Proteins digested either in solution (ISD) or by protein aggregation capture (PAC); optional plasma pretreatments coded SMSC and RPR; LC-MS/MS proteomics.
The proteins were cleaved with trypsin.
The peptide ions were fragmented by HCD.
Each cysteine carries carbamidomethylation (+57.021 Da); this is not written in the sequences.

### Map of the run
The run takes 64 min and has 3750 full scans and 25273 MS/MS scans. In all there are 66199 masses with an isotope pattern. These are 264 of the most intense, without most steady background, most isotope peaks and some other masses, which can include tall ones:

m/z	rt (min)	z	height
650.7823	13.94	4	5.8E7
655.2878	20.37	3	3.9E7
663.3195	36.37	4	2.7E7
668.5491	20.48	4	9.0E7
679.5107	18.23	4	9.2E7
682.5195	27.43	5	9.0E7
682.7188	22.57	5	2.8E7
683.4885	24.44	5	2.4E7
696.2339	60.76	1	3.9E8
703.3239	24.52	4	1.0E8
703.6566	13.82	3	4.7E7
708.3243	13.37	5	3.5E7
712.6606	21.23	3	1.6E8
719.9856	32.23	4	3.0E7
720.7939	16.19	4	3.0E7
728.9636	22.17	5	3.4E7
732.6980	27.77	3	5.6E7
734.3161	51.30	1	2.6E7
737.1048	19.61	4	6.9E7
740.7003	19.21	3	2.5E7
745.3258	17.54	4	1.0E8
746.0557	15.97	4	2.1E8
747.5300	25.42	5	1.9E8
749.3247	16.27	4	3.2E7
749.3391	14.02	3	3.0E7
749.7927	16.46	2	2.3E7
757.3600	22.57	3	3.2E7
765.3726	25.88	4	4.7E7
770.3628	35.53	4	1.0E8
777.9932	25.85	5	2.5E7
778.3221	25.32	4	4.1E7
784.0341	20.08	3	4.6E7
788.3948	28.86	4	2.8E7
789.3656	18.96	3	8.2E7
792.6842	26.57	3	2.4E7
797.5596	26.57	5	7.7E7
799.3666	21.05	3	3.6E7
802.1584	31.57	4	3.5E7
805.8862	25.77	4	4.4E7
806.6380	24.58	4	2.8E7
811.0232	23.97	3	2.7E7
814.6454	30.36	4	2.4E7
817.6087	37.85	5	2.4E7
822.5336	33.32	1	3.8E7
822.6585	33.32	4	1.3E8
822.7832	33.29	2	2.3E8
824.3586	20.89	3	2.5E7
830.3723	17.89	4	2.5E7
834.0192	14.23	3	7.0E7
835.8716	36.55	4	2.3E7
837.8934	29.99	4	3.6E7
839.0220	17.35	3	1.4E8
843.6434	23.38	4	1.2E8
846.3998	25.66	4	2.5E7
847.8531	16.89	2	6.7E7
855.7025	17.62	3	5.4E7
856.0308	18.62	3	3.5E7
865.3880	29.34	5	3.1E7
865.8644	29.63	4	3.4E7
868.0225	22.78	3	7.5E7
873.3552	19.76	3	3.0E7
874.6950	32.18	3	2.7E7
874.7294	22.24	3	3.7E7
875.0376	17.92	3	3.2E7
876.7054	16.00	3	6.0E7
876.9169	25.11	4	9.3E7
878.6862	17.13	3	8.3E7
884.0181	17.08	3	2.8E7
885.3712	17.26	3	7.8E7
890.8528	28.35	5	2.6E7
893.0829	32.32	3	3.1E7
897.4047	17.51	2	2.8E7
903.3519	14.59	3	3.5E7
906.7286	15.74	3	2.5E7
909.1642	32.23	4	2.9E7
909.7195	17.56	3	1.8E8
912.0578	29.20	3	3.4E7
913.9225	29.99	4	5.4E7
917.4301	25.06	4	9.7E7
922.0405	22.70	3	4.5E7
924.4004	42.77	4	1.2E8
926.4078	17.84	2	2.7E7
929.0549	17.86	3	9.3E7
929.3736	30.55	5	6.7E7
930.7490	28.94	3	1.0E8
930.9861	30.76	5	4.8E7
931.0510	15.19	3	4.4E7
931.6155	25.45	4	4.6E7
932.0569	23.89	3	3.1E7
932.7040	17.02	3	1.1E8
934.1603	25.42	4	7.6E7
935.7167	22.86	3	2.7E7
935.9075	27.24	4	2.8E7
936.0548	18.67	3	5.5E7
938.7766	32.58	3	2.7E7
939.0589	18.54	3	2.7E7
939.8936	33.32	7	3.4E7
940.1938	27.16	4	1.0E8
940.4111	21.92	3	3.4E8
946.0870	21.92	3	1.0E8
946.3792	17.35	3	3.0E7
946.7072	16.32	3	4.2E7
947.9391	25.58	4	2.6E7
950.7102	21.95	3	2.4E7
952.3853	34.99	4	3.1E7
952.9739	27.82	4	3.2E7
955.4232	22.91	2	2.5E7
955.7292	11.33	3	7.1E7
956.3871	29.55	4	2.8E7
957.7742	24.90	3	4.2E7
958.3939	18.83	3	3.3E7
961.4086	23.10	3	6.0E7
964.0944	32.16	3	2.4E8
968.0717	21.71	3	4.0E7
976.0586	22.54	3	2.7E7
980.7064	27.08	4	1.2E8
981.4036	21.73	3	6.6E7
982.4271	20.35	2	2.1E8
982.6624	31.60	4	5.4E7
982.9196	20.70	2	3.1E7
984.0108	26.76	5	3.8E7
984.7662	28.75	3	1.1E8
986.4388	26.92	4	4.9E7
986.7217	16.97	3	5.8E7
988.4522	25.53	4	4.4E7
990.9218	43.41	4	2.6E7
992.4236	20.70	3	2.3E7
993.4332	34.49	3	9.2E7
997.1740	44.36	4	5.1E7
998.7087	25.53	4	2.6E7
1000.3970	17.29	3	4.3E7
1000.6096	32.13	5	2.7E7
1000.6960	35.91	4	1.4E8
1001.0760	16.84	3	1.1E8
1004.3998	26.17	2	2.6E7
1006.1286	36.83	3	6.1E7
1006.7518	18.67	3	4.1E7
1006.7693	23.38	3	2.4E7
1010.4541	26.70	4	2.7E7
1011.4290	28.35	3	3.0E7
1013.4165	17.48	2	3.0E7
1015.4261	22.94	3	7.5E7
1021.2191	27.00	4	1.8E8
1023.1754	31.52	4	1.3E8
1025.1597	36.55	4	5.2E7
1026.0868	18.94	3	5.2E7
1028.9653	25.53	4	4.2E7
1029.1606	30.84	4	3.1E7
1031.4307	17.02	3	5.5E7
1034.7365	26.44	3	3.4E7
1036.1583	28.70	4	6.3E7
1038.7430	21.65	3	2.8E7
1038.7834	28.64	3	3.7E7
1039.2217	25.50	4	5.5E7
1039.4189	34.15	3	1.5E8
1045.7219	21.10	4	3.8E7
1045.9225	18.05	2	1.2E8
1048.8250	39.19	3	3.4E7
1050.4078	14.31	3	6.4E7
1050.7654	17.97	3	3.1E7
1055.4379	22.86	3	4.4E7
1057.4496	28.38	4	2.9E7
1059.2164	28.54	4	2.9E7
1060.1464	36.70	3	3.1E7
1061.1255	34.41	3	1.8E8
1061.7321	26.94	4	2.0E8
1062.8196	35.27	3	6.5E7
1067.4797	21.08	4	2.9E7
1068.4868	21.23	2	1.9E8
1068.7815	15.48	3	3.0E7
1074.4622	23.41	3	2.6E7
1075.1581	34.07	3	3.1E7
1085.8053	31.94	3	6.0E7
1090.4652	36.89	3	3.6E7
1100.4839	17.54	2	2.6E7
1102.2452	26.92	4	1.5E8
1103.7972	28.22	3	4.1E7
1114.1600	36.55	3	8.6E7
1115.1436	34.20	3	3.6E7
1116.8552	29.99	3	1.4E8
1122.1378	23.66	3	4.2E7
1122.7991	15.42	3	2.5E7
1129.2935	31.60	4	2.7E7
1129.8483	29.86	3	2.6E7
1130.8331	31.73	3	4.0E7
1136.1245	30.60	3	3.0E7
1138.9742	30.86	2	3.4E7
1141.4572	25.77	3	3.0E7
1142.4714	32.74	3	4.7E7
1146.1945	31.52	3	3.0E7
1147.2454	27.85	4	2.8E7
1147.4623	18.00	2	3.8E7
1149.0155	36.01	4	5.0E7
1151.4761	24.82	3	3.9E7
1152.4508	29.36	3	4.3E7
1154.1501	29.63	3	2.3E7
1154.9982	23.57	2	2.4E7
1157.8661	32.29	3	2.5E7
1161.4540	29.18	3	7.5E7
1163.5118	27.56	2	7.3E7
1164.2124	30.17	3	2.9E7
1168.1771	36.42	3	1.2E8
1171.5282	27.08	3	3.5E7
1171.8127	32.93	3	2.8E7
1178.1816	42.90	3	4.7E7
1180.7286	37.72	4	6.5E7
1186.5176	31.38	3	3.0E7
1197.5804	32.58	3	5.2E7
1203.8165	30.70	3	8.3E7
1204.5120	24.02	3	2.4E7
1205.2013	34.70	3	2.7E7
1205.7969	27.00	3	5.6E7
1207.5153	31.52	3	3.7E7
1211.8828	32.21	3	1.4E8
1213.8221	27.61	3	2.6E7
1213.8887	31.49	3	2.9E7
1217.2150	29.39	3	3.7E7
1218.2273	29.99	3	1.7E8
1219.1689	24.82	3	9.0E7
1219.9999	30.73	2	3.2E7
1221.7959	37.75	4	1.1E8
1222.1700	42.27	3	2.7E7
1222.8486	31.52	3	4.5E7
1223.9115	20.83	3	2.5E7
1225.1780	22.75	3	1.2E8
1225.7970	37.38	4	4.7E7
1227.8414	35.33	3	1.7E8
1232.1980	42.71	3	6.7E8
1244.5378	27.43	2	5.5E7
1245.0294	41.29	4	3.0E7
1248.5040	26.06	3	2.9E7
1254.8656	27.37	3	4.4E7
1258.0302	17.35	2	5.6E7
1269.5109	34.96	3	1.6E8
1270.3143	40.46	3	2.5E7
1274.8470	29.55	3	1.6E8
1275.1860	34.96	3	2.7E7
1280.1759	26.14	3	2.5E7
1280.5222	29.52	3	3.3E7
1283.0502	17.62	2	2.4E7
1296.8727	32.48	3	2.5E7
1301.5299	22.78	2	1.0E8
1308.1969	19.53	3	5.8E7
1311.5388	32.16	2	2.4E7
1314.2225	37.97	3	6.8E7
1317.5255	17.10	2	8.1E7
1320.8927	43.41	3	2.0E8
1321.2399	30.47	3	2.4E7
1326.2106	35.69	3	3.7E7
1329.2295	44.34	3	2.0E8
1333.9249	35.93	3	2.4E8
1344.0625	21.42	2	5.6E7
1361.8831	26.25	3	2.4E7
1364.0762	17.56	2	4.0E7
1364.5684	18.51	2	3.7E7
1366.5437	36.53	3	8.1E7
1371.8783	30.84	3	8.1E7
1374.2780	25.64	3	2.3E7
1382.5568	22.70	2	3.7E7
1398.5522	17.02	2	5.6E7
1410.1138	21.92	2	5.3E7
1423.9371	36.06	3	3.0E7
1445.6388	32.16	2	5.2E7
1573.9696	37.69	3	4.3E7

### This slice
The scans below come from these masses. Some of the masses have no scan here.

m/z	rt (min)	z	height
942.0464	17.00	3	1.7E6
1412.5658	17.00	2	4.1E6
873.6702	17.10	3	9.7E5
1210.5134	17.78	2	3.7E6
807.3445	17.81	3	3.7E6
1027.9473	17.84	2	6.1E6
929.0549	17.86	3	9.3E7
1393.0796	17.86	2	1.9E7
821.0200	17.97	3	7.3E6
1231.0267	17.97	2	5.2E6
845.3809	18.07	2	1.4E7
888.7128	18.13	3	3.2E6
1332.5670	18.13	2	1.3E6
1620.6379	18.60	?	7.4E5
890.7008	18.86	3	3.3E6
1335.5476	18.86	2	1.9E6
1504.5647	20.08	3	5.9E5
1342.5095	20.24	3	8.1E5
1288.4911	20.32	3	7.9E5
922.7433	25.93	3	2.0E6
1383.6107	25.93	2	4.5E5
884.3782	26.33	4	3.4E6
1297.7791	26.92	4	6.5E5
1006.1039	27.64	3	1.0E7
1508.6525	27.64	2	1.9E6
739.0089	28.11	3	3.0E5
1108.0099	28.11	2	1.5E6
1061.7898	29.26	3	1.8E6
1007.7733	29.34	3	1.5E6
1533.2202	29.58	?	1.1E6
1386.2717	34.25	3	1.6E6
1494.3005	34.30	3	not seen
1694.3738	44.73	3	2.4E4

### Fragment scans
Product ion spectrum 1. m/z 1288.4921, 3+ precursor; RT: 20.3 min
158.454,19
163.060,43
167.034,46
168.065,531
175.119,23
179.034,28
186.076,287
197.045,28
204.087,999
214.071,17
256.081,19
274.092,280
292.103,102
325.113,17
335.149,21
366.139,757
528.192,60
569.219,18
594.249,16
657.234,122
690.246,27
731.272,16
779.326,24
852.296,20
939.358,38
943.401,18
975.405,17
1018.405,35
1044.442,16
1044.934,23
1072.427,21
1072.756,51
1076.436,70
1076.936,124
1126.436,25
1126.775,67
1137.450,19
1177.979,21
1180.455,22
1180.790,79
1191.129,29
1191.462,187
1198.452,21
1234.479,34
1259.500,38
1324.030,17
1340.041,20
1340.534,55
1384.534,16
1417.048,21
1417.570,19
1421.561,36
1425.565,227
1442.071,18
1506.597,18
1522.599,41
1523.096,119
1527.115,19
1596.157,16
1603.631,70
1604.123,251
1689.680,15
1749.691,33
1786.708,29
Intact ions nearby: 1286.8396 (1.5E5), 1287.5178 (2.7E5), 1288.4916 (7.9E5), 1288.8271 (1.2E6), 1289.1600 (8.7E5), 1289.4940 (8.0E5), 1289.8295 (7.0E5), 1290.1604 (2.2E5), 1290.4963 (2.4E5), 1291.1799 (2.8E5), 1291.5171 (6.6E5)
Proposed sequence: KENSSEICSNNGECVCGQCVCR with an N-glycan of about 1216 Da, composition not settled, probability 0.90
Identified fragments: HexNAc-2H2O oxonium at 168.065; y1 at 175.119; HexNAc-H2O oxonium at 186.076; HexNAc oxonium at 204.087; y2 at 335.149; HexHexNAc oxonium at 366.139; Hex2HexNAc oxonium at 528.192; y4 at 594.249; y6 at 779.326; y7 at 939.358; b9-NH3 at 1018.405; Y3^3+ at 1072.427; Y3^3+ iso1 at 1072.756; Y4^3+ at 1126.436; Y4^3+ iso1 at 1126.775; Y5^3+ at 1180.455; Y5^3+ iso1 at 1180.790; y9 at 1198.452; Y0^2+ at 1324.030; y11 at 1384.534; Y1^2+ at 1425.565; Y2^2+ at 1527.115

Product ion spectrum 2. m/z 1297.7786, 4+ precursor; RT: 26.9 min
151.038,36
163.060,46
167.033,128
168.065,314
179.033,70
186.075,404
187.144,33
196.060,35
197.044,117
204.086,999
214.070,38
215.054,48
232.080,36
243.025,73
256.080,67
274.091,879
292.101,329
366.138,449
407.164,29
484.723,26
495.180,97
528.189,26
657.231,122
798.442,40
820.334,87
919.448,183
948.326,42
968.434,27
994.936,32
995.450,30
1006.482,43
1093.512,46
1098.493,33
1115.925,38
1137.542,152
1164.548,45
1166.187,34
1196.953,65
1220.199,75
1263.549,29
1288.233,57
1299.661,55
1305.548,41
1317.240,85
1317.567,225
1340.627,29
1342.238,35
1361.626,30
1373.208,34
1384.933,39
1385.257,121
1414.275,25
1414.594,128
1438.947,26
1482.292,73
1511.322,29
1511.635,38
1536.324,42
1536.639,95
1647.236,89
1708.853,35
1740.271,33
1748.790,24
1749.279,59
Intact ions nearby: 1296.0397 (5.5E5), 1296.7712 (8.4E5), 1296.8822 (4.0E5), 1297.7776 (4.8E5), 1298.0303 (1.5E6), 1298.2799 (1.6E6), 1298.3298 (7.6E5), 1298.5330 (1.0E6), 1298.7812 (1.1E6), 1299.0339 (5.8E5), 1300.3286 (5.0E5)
Proposed sequence: no reliable match

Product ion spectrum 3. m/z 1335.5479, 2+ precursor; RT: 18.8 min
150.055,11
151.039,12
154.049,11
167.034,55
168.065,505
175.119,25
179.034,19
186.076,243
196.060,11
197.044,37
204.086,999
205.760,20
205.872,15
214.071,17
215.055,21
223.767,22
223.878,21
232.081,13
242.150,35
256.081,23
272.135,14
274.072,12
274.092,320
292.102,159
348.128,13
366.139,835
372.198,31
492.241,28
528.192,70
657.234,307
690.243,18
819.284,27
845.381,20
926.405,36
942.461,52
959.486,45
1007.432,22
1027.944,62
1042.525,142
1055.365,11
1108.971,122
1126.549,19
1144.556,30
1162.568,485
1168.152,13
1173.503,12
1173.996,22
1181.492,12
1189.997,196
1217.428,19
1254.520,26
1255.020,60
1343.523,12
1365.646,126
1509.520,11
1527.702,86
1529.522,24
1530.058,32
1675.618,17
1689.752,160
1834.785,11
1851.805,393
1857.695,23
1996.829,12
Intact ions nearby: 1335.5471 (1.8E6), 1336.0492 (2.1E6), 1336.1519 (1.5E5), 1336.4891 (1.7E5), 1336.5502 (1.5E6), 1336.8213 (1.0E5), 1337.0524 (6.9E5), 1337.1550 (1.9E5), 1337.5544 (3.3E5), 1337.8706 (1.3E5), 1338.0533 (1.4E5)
Proposed sequence: LQLSNDN(HexNAc3Hex5NeuAc1)R, probability 0.90
Identified fragments: HexNAc-2H2O oxonium at 168.065; y1 at 175.119; HexNAc-H2O oxonium at 186.076; HexNAc oxonium at 204.086; b2 at 242.150; y2-NH3 at 272.135; NeuAc-H2O oxonium at 274.092; NeuAc oxonium at 292.102; HexHexNAc oxonium at 366.139; Hex2HexNAc oxonium at 528.192; HexHexNAcNeuAc oxonium at 657.234; Y4^2+ at 845.381; Y5^2+ at 926.405; Y0 at 959.486; Y1 at 1162.568; Y2 at 1365.646; Y3 at 1527.702; Y4 at 1689.752; Y5 at 1851.805

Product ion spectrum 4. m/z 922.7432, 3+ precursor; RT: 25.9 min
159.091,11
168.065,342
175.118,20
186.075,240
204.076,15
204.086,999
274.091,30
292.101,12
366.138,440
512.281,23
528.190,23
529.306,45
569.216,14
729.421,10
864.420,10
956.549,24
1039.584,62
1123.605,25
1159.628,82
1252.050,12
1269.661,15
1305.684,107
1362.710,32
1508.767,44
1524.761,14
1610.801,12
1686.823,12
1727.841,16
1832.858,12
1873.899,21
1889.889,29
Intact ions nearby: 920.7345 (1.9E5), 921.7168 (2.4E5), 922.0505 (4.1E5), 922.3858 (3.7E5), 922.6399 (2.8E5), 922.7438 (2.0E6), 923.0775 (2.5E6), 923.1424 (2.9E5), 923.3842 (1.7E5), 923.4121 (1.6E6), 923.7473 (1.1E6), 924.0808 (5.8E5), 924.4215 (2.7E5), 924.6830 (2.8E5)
Proposed sequence: NLTVPGSLR carrying about 1810 Da of N-glycan of unsettled composition, probability 0.90
Identified fragments: HexNAc-2H2O oxonium at 168.065; y1 at 175.118; HexNAc-H2O oxonium at 186.075; HexNAc oxonium at 204.086; HexHexNAc oxonium at 366.138; y5-NH3 at 512.281; Hex2HexNAc oxonium at 528.190; y5 at 529.306; y7 at 729.421; Y0 at 956.549; Y1 at 1159.628; Y1+Fuc at 1305.684; Y2 at 1362.710; Y2+Fuc at 1508.767; Y3 at 1524.761; Y4 at 1686.823

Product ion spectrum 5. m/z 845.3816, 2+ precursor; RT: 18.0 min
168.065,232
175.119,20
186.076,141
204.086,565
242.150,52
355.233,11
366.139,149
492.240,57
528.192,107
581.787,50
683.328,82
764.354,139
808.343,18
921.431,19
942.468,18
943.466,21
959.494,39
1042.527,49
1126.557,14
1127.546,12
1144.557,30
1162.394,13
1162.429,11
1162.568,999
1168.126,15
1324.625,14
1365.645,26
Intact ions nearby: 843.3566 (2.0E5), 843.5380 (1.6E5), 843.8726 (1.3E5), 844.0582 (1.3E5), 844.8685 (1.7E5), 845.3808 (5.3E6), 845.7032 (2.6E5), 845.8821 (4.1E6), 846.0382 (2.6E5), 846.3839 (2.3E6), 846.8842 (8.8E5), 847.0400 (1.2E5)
Proposed sequence: LQLSNDN(HexNAc2Hex2)R, probability 0.90
Identified fragments: HexNAc-2H2O oxonium at 168.065; y1 at 175.119; HexNAc-H2O oxonium at 186.076; HexNAc oxonium at 204.086; b2 at 242.150; b3 at 355.233; HexHexNAc oxonium at 366.139; Hex2HexNAc oxonium at 528.192; Y1^2+ at 581.787; Y2^2+ at 683.328; Y3^2+ at 764.354; Y0 at 959.494; Y1 at 1162.568; Y2 at 1365.645

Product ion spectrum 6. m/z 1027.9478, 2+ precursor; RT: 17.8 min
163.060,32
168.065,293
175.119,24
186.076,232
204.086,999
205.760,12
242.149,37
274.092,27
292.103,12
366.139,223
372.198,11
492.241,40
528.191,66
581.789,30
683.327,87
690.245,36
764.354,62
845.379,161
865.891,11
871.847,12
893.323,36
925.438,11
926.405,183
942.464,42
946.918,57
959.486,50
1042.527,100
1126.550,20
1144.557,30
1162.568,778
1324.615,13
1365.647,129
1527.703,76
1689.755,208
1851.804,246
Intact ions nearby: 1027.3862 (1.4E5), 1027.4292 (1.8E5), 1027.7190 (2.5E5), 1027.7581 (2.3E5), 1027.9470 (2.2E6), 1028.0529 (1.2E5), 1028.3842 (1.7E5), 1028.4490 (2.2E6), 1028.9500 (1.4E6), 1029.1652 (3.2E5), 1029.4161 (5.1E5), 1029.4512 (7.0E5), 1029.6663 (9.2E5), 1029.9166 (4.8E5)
Proposed sequence: LQLSNDNR plus an N-glycan near 1095 Da; its composition is open, probability 0.90
Identified fragments: HexNAc-2H2O oxonium at 168.065; y1 at 175.119; HexNAc-H2O oxonium at 186.076; HexNAc oxonium at 204.086; b2 at 242.149; HexHexNAc oxonium at 366.139; Hex2HexNAc oxonium at 528.191; Y1^2+ at 581.789; Y2^2+ at 683.327; Y3^2+ at 764.354; Y4^2+ at 845.379; Y5^2+ at 926.405; Y0 at 959.486; Y1 at 1162.568; Y2 at 1365.647; Y3 at 1527.703; Y4 at 1689.755; Y5 at 1851.804

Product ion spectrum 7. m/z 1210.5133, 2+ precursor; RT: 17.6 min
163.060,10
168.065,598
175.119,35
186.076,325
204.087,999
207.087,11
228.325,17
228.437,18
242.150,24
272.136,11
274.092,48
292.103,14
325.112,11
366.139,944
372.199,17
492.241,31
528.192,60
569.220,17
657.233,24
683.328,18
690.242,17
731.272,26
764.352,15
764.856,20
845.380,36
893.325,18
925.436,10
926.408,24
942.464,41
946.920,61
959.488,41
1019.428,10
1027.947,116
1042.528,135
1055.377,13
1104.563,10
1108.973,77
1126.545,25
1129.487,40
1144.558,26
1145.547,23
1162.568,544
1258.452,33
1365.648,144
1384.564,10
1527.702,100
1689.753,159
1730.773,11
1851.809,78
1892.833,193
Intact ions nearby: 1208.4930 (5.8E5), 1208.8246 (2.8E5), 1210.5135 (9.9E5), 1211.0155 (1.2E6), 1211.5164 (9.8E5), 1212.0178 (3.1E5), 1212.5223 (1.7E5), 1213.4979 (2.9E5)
Proposed sequence: LQLSNDNR, glycosylated (about 1461 Da of glycan, composition uncertain), probability 0.90
Identified fragments: HexNAc-2H2O oxonium at 168.065; y1 at 175.119; HexNAc-H2O oxonium at 186.076; HexNAc oxonium at 204.087; b2 at 242.150; y2-NH3 at 272.136; HexHexNAc oxonium at 366.139; Hex2HexNAc oxonium at 528.192; Y2^2+ at 683.328; Y3^2+ at 764.352; Y3^2+ iso1 at 764.856; Y4^2+ at 845.380; Y5^2+ at 926.408; Y0 at 959.488; Y1 at 1162.568; Y2 at 1365.648; Y3 at 1527.702; Y4 at 1689.753; Y5 at 1851.809

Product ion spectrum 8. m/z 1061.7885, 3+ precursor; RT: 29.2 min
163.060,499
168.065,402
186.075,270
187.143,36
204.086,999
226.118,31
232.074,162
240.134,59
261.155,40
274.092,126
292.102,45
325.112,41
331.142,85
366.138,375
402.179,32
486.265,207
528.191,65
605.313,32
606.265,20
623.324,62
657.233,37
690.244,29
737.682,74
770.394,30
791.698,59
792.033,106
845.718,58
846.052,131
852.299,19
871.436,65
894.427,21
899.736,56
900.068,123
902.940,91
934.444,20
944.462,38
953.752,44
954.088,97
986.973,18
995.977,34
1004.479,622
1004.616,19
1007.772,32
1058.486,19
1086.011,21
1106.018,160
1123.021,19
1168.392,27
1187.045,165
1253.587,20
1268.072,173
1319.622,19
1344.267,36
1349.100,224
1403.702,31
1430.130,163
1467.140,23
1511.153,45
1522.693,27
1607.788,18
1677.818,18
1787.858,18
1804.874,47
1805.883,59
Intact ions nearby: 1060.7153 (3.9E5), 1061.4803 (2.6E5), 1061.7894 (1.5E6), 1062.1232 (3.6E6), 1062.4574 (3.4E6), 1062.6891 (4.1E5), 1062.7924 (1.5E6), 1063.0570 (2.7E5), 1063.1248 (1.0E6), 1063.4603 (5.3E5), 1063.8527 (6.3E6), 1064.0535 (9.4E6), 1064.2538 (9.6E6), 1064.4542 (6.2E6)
Proposed sequence: ACVAGFTNITFHPQNK plus an N-glycan near 1378 Da; its composition is open, probability 0.90
Identified fragments: HexNAc-2H2O oxonium at 168.065; HexNAc-H2O oxonium at 186.075; HexNAc oxonium at 204.086; int(PQ) at 226.118; b2 at 232.074; y2 at 261.155; b3 at 331.142; HexHexNAc oxonium at 366.138; b4 at 402.179; y4 at 486.265; Hex2HexNAc oxonium at 528.191; b6 at 606.265; y5 at 623.324; Y2^3+ at 737.682; y6 at 770.394; Y3^3+ at 791.698; Y3^3+ iso1 at 792.033; Y4^3+ at 845.718; Y4^3+ iso1 at 846.052; y7 at 871.436; Y5^3+ at 899.736; Y5^3+ iso1 at 900.068; Y0^2+ at 902.940; b9 at 934.444; Y1^2+ at 1004.479; Y2^2+ at 1106.018; Y3^2+ at 1187.045; Y4^2+ at 1268.072; b12 at 1319.622; Y5^2+ at 1349.100; y12 at 1403.702; Y0 at 1804.874; Y0 iso1 at 1805.883

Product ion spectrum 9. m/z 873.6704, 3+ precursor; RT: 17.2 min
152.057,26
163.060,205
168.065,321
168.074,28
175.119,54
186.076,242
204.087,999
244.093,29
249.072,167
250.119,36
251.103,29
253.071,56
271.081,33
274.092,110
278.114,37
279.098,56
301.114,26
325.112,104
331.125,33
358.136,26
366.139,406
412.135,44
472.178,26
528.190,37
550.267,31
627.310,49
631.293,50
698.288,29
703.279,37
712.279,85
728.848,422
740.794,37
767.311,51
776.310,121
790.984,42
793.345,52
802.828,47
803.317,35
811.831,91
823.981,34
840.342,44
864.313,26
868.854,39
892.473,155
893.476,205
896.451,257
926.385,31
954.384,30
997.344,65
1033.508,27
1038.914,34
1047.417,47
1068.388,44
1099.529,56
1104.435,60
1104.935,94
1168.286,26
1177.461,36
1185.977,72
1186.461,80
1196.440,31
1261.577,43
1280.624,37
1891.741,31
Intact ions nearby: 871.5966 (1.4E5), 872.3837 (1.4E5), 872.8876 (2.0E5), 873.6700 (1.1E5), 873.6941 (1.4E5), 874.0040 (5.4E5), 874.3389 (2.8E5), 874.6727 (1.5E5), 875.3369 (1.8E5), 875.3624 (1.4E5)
Proposed sequence: TDNAGDQHGGGGGGGGGAGAAGGGGGGENYDD, probability 0.90
Identified fragments: int(AGD) at 244.093; y2 at 249.072; int(DNA) at 301.114; b3 at 331.125; int(DNAG) at 358.136; y3 at 412.135; b18-H2O^2+ at 703.279; b18^2+ at 712.279; b19^2+ at 740.794; b20-H2O^2+ at 767.311; b20^2+ at 776.310; b21-H2O^2+ at 802.828; b21-NH3^2+ at 803.317; b21^2+ at 811.831; b22^2+ at 840.342; b23^2+ at 868.854; b26^2+ at 954.384; y11 at 997.344; b28^2+ at 1047.417; y12 at 1068.388; b29^2+ at 1104.435; b29^2+ iso1 at 1104.935; b30-NH3^2+ at 1177.461; b30^2+ at 1185.977; y14 at 1196.440

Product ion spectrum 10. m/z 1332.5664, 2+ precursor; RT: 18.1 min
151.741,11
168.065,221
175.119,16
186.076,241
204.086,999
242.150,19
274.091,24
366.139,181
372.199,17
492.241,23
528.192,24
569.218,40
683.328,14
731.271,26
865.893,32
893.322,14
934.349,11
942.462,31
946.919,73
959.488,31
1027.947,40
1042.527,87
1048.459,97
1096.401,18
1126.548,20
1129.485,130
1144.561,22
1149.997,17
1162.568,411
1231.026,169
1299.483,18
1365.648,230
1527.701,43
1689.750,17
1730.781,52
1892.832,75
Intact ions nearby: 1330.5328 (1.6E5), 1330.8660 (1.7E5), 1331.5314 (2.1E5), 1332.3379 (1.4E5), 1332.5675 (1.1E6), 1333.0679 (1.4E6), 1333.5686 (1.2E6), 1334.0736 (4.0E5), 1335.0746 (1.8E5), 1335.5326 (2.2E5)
Proposed sequence: LQLSNDN(HexNAc6Hex3)R, probability 0.90
Identified fragments: HexNAc-2H2O oxonium at 168.065; y1 at 175.119; HexNAc-H2O oxonium at 186.076; HexNAc oxonium at 204.086; b2 at 242.150; HexHexNAc oxonium at 366.139; Hex2HexNAc oxonium at 528.192; Y2^2+ at 683.328; Y0 at 959.488; Y1 at 1162.568; Y2 at 1365.648; Y3 at 1527.701; Y4 at 1689.750

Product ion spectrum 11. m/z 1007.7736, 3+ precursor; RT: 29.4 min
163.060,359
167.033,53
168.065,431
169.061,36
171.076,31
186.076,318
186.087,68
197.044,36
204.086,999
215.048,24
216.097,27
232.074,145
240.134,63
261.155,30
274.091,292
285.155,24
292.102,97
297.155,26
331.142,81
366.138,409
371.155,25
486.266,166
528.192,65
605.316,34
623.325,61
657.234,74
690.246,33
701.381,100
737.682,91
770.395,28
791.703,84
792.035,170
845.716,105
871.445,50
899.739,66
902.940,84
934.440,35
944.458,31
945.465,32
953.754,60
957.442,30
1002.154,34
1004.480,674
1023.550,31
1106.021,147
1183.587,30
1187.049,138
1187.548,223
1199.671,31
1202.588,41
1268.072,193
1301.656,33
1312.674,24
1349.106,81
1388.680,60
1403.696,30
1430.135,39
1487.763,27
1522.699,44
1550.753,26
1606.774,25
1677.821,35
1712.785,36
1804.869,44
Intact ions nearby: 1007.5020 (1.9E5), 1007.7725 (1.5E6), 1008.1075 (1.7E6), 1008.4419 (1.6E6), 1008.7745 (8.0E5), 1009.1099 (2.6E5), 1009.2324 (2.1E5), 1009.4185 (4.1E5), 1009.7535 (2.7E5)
Proposed sequence: ACVAGFTNITFHPQNK, glycosylated (about 1216 Da of glycan, composition uncertain), probability 0.90
Identified fragments: HexNAc-2H2O oxonium at 168.065; HexNAc-H2O oxonium at 186.076; HexNAc oxonium at 204.086; int(TN) at 216.097; b2 at 232.074; y2 at 261.155; b3 at 331.142; HexHexNAc oxonium at 366.138; y4 at 486.266; Hex2HexNAc oxonium at 528.192; y5 at 623.325; Y2^3+ at 737.682; y6 at 770.395; Y3^3+ at 791.703; Y3^3+ iso1 at 792.035; Y4^3+ at 845.716; y7 at 871.445; Y5^3+ at 899.739; Y0^2+ at 902.940; b9 at 934.440; Y1^2+ at 1004.480; Y2^2+ at 1106.021; Y3^2+ at 1187.049; Y3^2+ iso1 at 1187.548; Y4^2+ at 1268.072; Y5^2+ at 1349.106; y12 at 1403.696; Y0 at 1804.869

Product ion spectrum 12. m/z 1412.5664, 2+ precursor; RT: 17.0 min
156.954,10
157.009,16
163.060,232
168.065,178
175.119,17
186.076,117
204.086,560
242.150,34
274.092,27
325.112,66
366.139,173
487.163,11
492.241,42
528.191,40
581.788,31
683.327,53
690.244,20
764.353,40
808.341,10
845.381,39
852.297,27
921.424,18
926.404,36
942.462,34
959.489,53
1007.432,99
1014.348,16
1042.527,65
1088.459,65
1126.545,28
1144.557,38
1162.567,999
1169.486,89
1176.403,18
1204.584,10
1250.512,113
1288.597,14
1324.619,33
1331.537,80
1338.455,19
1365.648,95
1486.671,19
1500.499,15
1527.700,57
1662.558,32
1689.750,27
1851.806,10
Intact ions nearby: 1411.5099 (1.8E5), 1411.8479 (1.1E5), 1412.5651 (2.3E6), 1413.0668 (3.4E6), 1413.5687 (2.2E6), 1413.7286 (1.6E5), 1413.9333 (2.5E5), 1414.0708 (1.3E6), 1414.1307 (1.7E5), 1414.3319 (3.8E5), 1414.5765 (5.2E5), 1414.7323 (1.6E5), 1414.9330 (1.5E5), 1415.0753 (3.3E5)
Proposed sequence: LQLSNDN(HexNAc2Hex9)R, probability 0.90
Identified fragments: HexNAc-2H2O oxonium at 168.065; y1 at 175.119; HexNAc-H2O oxonium at 186.076; HexNAc oxonium at 204.086; b2 at 242.150; HexHexNAc oxonium at 366.139; Hex2HexNAc oxonium at 528.191; Y1^2+ at 581.788; Y2^2+ at 683.327; Y3^2+ at 764.353; Y4^2+ at 845.381; Y5^2+ at 926.404; Y0 at 959.489; Y1 at 1162.567; Y2 at 1365.648; Y3 at 1527.700; Y4 at 1689.750; Y5 at 1851.806

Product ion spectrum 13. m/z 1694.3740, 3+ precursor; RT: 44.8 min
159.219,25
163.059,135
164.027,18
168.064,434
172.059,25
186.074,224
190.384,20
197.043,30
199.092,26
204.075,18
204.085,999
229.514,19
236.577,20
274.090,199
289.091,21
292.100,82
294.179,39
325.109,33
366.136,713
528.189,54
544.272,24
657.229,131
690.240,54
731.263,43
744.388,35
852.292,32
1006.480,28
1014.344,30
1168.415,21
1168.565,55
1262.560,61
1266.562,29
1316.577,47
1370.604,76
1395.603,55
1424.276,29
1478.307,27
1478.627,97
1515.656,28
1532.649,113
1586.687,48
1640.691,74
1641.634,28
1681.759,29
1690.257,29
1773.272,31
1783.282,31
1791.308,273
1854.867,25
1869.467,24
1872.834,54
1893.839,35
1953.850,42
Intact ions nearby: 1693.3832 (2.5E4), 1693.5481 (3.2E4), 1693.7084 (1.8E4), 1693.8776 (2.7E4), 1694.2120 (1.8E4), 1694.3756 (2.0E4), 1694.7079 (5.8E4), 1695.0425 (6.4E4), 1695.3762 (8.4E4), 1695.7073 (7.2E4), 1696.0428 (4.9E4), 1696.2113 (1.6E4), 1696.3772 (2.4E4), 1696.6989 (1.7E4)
Proposed sequence: DSLNSSHPISSSVQSSEQIEEMFDSLSYFK plus an N-glycan near 1703 Da; its composition is open, probability 0.90
Identified fragments: HexNAc-2H2O oxonium at 168.064; HexNAc-H2O oxonium at 186.074; HexNAc oxonium at 204.085; y2 at 294.179; HexHexNAc oxonium at 366.136; Hex2HexNAc oxonium at 528.189; y4 at 544.272; y6 at 744.388; y8 at 1006.480; y22-NH3^2+ at 1262.560; y10 at 1266.562; y11 at 1395.603; Y5^3+ at 1424.276; Y1^2+ at 1791.308

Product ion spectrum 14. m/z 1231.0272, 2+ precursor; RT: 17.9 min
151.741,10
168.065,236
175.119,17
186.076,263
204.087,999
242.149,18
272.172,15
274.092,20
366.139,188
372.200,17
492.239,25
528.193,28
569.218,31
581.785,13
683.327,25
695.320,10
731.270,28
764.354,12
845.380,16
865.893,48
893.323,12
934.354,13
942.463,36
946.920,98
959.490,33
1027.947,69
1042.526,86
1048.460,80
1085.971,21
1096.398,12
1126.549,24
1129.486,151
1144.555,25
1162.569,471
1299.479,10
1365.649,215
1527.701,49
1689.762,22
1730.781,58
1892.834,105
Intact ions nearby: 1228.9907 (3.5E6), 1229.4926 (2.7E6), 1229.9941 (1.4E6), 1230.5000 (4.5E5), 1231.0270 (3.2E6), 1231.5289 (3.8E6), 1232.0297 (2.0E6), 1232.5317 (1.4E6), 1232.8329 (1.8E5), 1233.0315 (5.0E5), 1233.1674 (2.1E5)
Proposed sequence: LQLSNDN(HexNAc5Hex3)R, probability 0.90
Identified fragments: HexNAc-2H2O oxonium at 168.065; y1 at 175.119; HexNAc-H2O oxonium at 186.076; HexNAc oxonium at 204.087; b2 at 242.149; HexHexNAc oxonium at 366.139; Hex2HexNAc oxonium at 528.193; Y1^2+ at 581.785; Y2^2+ at 683.327; Y3^2+ at 764.354; Y4^2+ at 845.380; Y0 at 959.490; Y1 at 1162.569; Y2 at 1365.649; Y3 at 1527.701; Y4 at 1689.762

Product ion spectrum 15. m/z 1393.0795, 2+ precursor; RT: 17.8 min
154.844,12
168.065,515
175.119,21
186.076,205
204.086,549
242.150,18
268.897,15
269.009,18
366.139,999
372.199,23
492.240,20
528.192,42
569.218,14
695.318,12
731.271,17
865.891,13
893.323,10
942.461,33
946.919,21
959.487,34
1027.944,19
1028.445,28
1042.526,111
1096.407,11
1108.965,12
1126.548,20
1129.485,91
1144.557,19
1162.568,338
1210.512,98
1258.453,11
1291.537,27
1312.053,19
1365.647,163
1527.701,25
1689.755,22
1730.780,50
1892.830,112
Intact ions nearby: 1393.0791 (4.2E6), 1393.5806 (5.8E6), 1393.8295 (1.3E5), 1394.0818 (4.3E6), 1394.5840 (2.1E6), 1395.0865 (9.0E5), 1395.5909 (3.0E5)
Proposed sequence: LQLSNDN(HexNAc5Hex5)R, probability 0.90
Identified fragments: HexNAc-2H2O oxonium at 168.065; y1 at 175.119; HexNAc-H2O oxonium at 186.076; HexNAc oxonium at 204.086; b2 at 242.150; HexHexNAc oxonium at 366.139; Hex2HexNAc oxonium at 528.192; Y0 at 959.487; Y1 at 1162.568; Y2 at 1365.647; Y3 at 1527.701; Y4 at 1689.755

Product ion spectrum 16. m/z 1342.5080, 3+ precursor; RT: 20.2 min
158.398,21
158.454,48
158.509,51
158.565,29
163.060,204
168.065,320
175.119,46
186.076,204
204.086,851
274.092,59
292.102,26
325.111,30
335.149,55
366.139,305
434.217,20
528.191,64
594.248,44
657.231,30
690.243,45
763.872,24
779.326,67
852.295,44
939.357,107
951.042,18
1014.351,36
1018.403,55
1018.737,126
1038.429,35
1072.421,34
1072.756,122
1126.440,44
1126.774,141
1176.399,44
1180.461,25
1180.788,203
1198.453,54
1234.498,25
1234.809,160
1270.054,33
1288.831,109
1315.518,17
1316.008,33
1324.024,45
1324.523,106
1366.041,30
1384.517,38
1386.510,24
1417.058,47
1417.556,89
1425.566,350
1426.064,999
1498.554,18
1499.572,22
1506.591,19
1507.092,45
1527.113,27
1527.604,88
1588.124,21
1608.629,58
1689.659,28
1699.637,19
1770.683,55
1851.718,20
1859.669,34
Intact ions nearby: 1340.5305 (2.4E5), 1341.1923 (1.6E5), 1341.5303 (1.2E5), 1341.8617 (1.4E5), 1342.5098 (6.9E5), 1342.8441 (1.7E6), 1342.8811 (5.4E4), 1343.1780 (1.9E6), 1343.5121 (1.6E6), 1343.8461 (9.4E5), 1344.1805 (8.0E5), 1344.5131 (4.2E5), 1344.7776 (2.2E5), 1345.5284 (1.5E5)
Proposed sequence: KENSSEICSNNGECVCGQCVCR carrying about 1378 Da of N-glycan of unsettled composition, probability 0.90
Identified fragments: HexNAc-2H2O oxonium at 168.065; y1 at 175.119; HexNAc-H2O oxonium at 186.076; HexNAc oxonium at 204.086; y2 at 335.149; HexHexNAc oxonium at 366.139; y3 at 434.217; Hex2HexNAc oxonium at 528.191; y4 at 594.248; y6 at 779.326; y7 at 939.357; b9-NH3 at 1018.403; y8 at 1038.429; Y3^3+ at 1072.421; Y3^3+ iso1 at 1072.756; Y4^3+ at 1126.440; Y4^3+ iso1 at 1126.774; Y5^3+ at 1180.461; y9 at 1198.453; Y0^2+ at 1324.024; Y0^2+ iso1 at 1324.523; y11 at 1384.517; Y1^2+ at 1425.566; Y1^2+ iso1 at 1426.064; y12 at 1498.554; Y2^2+ at 1527.113; Y2^2+ iso1 at 1527.604; y14 at 1699.637; y15 at 1859.669

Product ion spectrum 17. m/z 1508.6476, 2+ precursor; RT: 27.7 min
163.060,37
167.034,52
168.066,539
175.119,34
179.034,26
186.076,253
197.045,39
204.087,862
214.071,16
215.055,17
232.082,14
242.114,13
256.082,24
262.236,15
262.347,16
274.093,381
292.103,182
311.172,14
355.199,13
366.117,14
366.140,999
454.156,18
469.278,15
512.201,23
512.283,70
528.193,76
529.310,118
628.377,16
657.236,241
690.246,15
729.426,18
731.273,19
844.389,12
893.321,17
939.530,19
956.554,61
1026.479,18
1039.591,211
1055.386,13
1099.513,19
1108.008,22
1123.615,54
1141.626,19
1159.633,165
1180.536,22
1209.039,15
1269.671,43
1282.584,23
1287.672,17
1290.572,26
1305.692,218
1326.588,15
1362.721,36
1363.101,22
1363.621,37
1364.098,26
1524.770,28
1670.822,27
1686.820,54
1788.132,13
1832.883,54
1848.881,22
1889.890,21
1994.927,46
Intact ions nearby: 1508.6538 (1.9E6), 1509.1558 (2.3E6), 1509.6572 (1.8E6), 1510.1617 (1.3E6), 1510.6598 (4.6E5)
Proposed sequence: N(HexNAc4Hex5Fuc1NeuAc1)LTVPGSLR, probability 0.90
Identified fragments: HexNAc-2H2O oxonium at 168.066; y1 at 175.119; HexNAc-H2O oxonium at 186.076; HexNAc oxonium at 204.087; int(PGS) at 242.114; NeuAc-H2O oxonium at 274.093; NeuAc oxonium at 292.103; b3-H2O at 311.172; int(TVPG) at 355.199; HexHexNAc oxonium at 366.140; HexHexNAcFuc oxonium at 512.201; y5-NH3 at 512.283; Hex2HexNAc oxonium at 528.193; y5 at 529.310; y6 at 628.377; HexHexNAcNeuAc oxonium at 657.236; y7 at 729.426; Y0 at 956.554; Y1 at 1159.633; Y1+Fuc at 1305.692; Y2 at 1362.721; Y3 at 1524.770; Y4 at 1686.820; Y5 at 1848.881

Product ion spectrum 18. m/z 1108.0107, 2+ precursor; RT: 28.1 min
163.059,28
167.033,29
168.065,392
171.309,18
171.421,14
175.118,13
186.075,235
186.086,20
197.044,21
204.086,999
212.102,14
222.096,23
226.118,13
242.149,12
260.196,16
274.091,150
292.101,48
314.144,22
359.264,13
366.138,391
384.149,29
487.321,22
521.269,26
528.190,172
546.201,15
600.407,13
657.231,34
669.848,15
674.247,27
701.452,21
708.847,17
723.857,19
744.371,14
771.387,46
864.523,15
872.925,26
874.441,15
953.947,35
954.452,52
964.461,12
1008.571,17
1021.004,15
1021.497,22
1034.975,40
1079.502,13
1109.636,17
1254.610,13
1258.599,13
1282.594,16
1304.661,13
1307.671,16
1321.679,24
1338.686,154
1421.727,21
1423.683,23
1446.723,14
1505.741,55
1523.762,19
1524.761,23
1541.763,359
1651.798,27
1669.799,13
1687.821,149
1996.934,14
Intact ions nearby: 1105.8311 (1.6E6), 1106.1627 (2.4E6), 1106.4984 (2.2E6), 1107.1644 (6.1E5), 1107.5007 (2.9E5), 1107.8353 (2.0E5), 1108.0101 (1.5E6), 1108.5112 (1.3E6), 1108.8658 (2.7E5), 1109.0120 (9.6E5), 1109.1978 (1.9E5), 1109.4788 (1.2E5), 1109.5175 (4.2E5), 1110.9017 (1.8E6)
Proposed sequence: NDTGSYTLQVIK plus an N-glycan near 876 Da; its composition is open, probability 0.90
Identified fragments: HexNAc-2H2O oxonium at 168.065; HexNAc-H2O oxonium at 186.075; HexNAc oxonium at 204.086; int(LQ) at 242.149; y2 at 260.196; y3 at 359.264; HexHexNAc oxonium at 366.138; y4 at 487.321; Hex2HexNAc oxonium at 528.190; y5 at 600.407; Y0^2+ at 669.848; y6 at 701.452; Y1^2+ at 771.387; y7 at 864.523; Y2^2+ at 872.925; Y3^2+ at 953.947; Y3^2+ iso1 at 954.452; y9 at 1008.571; Y4^2+ at 1034.975; b10 at 1079.502; y10 at 1109.636; Y0 at 1338.686; Y1 at 1541.763; Y1+Fuc at 1687.821

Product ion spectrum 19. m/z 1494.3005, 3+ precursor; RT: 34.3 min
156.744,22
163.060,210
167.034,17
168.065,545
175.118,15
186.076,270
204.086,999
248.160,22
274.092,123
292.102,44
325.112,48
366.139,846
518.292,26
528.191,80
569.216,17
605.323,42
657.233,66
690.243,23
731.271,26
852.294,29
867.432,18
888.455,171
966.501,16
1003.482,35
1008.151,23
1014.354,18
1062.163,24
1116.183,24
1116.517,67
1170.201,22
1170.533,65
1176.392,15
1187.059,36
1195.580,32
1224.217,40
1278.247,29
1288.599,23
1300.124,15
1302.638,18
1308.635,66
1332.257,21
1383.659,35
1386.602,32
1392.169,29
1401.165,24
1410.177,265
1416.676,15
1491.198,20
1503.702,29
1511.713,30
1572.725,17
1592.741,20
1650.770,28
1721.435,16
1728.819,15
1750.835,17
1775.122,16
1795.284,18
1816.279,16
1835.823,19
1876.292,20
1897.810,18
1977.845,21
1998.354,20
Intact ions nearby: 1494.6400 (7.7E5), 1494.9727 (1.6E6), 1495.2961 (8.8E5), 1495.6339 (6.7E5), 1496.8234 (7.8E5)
Proposed sequence: NISSHTNIVFSNGELDPWSGGGVTK with an N-glycan of about 1865 Da, composition not settled, probability 0.90
Identified fragments: HexNAc-2H2O oxonium at 168.065; HexNAc-H2O oxonium at 186.076; HexNAc oxonium at 204.086; y2 at 248.160; HexHexNAc oxonium at 366.139; y6 at 518.292; Hex2HexNAc oxonium at 528.191; y7 at 605.323; b8 at 867.432; y9 at 888.455; b9 at 966.501; y10 at 1003.482; Y2^3+ at 1008.151; Y3^3+ at 1062.163; Y4^3+ at 1116.183; Y4^3+ iso1 at 1116.517; Y5^3+ at 1170.201; Y5^3+ iso1 at 1170.533; y13 at 1302.638; Y0^2+ at 1308.635; Y1^2+ at 1410.177; y14 at 1416.676; y15 at 1503.702; Y2^2+ at 1511.713; Y3^2+ at 1592.741; y16 at 1650.770; b16 at 1728.819

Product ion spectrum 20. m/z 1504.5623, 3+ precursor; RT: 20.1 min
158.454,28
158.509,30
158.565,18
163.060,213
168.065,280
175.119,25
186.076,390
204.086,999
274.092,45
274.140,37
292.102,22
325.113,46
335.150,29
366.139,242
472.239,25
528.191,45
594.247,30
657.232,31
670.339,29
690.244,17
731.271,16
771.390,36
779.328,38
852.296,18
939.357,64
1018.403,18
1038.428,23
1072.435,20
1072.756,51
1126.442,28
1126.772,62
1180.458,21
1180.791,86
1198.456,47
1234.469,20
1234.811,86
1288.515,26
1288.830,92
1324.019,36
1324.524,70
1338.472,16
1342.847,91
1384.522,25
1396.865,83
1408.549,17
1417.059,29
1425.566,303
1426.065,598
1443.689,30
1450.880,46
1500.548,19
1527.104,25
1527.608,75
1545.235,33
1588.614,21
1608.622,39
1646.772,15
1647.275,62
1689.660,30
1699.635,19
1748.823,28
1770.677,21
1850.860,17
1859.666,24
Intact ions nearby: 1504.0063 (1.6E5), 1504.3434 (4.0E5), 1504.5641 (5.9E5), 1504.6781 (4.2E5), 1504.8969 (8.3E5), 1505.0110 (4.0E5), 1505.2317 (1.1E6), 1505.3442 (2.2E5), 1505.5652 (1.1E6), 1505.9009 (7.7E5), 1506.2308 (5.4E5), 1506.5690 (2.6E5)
Proposed sequence: KENSSEICSNNGECVCGQCVCR with an N-glycan of about 1865 Da, composition not settled, probability 0.90
Identified fragments: HexNAc-2H2O oxonium at 168.065; y1 at 175.119; HexNAc-H2O oxonium at 186.076; HexNAc oxonium at 204.086; y2 at 335.150; HexHexNAc oxonium at 366.139; Hex2HexNAc oxonium at 528.191; y4 at 594.247; y6 at 779.328; y7 at 939.357; y8 at 1038.428; Y4^3+ at 1126.442; Y4^3+ iso1 at 1126.772; Y5^3+ at 1180.458; y9 at 1198.456; Y0^2+ at 1324.019; Y0^2+ iso1 at 1324.524; y11 at 1384.522; Y1^2+ at 1425.566; Y1^2+ iso1 at 1426.065; Y2^2+ at 1527.104; Y2^2+ iso1 at 1527.608; y14 at 1699.635; y15 at 1859.666

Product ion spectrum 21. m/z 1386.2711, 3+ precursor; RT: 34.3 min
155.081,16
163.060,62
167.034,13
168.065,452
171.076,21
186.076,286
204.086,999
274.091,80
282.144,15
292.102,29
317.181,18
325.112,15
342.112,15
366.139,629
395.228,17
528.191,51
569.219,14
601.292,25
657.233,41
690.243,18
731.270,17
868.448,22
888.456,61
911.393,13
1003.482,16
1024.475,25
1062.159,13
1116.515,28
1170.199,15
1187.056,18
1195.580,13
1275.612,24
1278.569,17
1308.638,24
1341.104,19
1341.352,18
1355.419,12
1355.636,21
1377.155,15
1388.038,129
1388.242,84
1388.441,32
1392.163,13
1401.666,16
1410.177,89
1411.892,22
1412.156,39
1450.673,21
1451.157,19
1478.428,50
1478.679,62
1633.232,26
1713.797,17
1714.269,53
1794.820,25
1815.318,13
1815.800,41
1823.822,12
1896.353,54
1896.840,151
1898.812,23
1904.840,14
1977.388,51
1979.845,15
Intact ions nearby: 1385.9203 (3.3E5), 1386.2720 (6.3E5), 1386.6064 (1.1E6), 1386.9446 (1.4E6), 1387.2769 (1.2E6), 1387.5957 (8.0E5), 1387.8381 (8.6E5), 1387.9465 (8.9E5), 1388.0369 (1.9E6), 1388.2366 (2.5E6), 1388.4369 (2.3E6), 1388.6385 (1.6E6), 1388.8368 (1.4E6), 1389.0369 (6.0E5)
Proposed sequence: not identified

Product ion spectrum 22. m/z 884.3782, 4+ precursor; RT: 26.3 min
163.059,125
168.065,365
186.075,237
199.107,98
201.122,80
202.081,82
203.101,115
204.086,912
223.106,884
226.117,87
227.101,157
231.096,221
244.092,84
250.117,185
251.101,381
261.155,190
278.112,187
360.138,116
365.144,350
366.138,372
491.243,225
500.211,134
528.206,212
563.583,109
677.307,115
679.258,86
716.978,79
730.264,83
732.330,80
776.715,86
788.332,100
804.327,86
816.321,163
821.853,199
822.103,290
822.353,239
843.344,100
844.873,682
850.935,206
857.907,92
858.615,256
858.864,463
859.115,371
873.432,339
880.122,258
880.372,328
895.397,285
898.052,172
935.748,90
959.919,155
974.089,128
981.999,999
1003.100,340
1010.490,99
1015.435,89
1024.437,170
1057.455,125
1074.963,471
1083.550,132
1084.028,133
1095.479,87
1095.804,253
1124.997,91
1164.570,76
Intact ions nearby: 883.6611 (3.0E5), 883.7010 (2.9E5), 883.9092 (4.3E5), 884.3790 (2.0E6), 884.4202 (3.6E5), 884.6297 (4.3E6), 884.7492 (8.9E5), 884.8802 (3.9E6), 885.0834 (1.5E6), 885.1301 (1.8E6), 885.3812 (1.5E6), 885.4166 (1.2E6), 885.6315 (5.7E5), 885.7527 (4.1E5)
Proposed sequence: SYNYSDLDQSNVTEETPEGEEHHPVADTENK, probability 0.99
Identified fragments: int(TP) at 199.107; int(VT) at 201.122; int(SN) at 202.081; int(TE-CO) at 203.101; a2 at 223.106; int(PE) at 227.101; int(TE) at 231.096; int(DQ) at 244.092; int(YN-CO) at 250.117; b2 at 251.101; y2 at 261.155; int(YN) at 278.112; int(TEE) at 360.138; b3 at 365.144; y4 at 491.243; a4 at 500.211; b4 at 528.206; y15^3+ at 563.583; y6 at 677.307; y19^3+ at 716.978; b6 at 730.264; y29^4+ at 821.853; y29^4+ iso1 at 822.103; y29^4+ iso2 at 822.353; b7 at 843.344; y15^2+ at 844.873; y8 at 873.432; prec-NH3^4+ at 880.122; prec-NH3^4+ iso1 at 880.372; y16^2+ at 895.397; y24^3+ at 898.052; y25^3+ at 935.748; y17^2+ at 959.919; y26^3+ at 974.089; y27^3+ at 1003.100; y9 at 1010.490; y18^2+ at 1024.437; y28^3+ at 1057.455; y19^2+ at 1074.963

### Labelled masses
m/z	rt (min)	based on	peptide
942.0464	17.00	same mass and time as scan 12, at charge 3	LQLSNDN(HexNAc2Hex9)R
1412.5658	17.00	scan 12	LQLSNDN(HexNAc2Hex9)R
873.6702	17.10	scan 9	TDNAGDQHGGGGGGGGGAGAAGGGGGGENYDD
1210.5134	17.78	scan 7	LQLSNDNR with an N-glycan of about 1461 Da, composition not settled
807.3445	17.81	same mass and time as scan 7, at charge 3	LQLSNDNR, glycosylated (about 1461 Da of glycan, composition uncertain)
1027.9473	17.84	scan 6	LQLSNDNR plus an N-glycan near 1095 Da; its composition is open
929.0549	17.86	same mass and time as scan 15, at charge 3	LQLSNDN(HexNAc5Hex5)R
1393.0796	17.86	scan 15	LQLSNDN(HexNAc5Hex5)R
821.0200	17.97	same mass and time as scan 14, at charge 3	LQLSNDN(HexNAc5Hex3)R
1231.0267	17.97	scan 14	LQLSNDN(HexNAc5Hex3)R
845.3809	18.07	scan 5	LQLSNDN(HexNAc2Hex2)R
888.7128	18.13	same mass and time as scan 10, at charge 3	LQLSNDN(HexNAc6Hex3)R
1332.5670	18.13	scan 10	LQLSNDN(HexNAc6Hex3)R
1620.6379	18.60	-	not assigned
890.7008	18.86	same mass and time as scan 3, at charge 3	LQLSNDN(HexNAc3Hex5NeuAc1)R
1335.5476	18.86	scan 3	LQLSNDN(HexNAc3Hex5NeuAc1)R
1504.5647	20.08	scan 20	KENSSEICSNNGECVCGQCVCR carrying about 1865 Da of N-glycan of unsettled composition
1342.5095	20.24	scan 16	KENSSEICSNNGECVCGQCVCR carrying about 1378 Da of N-glycan of unsettled composition
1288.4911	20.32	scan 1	KENSSEICSNNGECVCGQCVCR with an N-glycan of about 1216 Da, composition not settled
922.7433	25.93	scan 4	NLTVPGSLR, glycosylated (about 1810 Da of glycan, composition uncertain)
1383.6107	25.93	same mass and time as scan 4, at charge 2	NLTVPGSLR plus an N-glycan near 1810 Da; its composition is open
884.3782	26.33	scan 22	SYNYSDLDQSNVTEETPEGEEHHPVADTENK
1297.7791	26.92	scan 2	not assigned
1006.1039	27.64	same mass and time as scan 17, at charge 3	N(HexNAc4Hex5Fuc1NeuAc1)LTVPGSLR
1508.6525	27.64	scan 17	N(HexNAc4Hex5Fuc1NeuAc1)LTVPGSLR
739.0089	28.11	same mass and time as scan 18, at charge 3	NDTGSYTLQVIK with an N-glycan of about 876 Da, composition not settled
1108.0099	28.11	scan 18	NDTGSYTLQVIK, glycosylated (about 876 Da of glycan, composition uncertain)
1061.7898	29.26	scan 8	ACVAGFTNITFHPQNK with an N-glycan of about 1378 Da, composition not settled
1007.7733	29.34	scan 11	ACVAGFTNITFHPQNK, glycosylated (about 1216 Da of glycan, composition uncertain)
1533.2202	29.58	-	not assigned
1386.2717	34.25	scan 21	not assigned
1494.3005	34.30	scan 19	NISSHTNIVFSNGELDPWSGGGVTK plus an N-glycan near 1865 Da; its composition is open
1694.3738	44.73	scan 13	DSLNSSHPISSSVQSSEQIEEMFDSLSYFK, glycosylated (about 1703 Da of glycan, composition uncertain)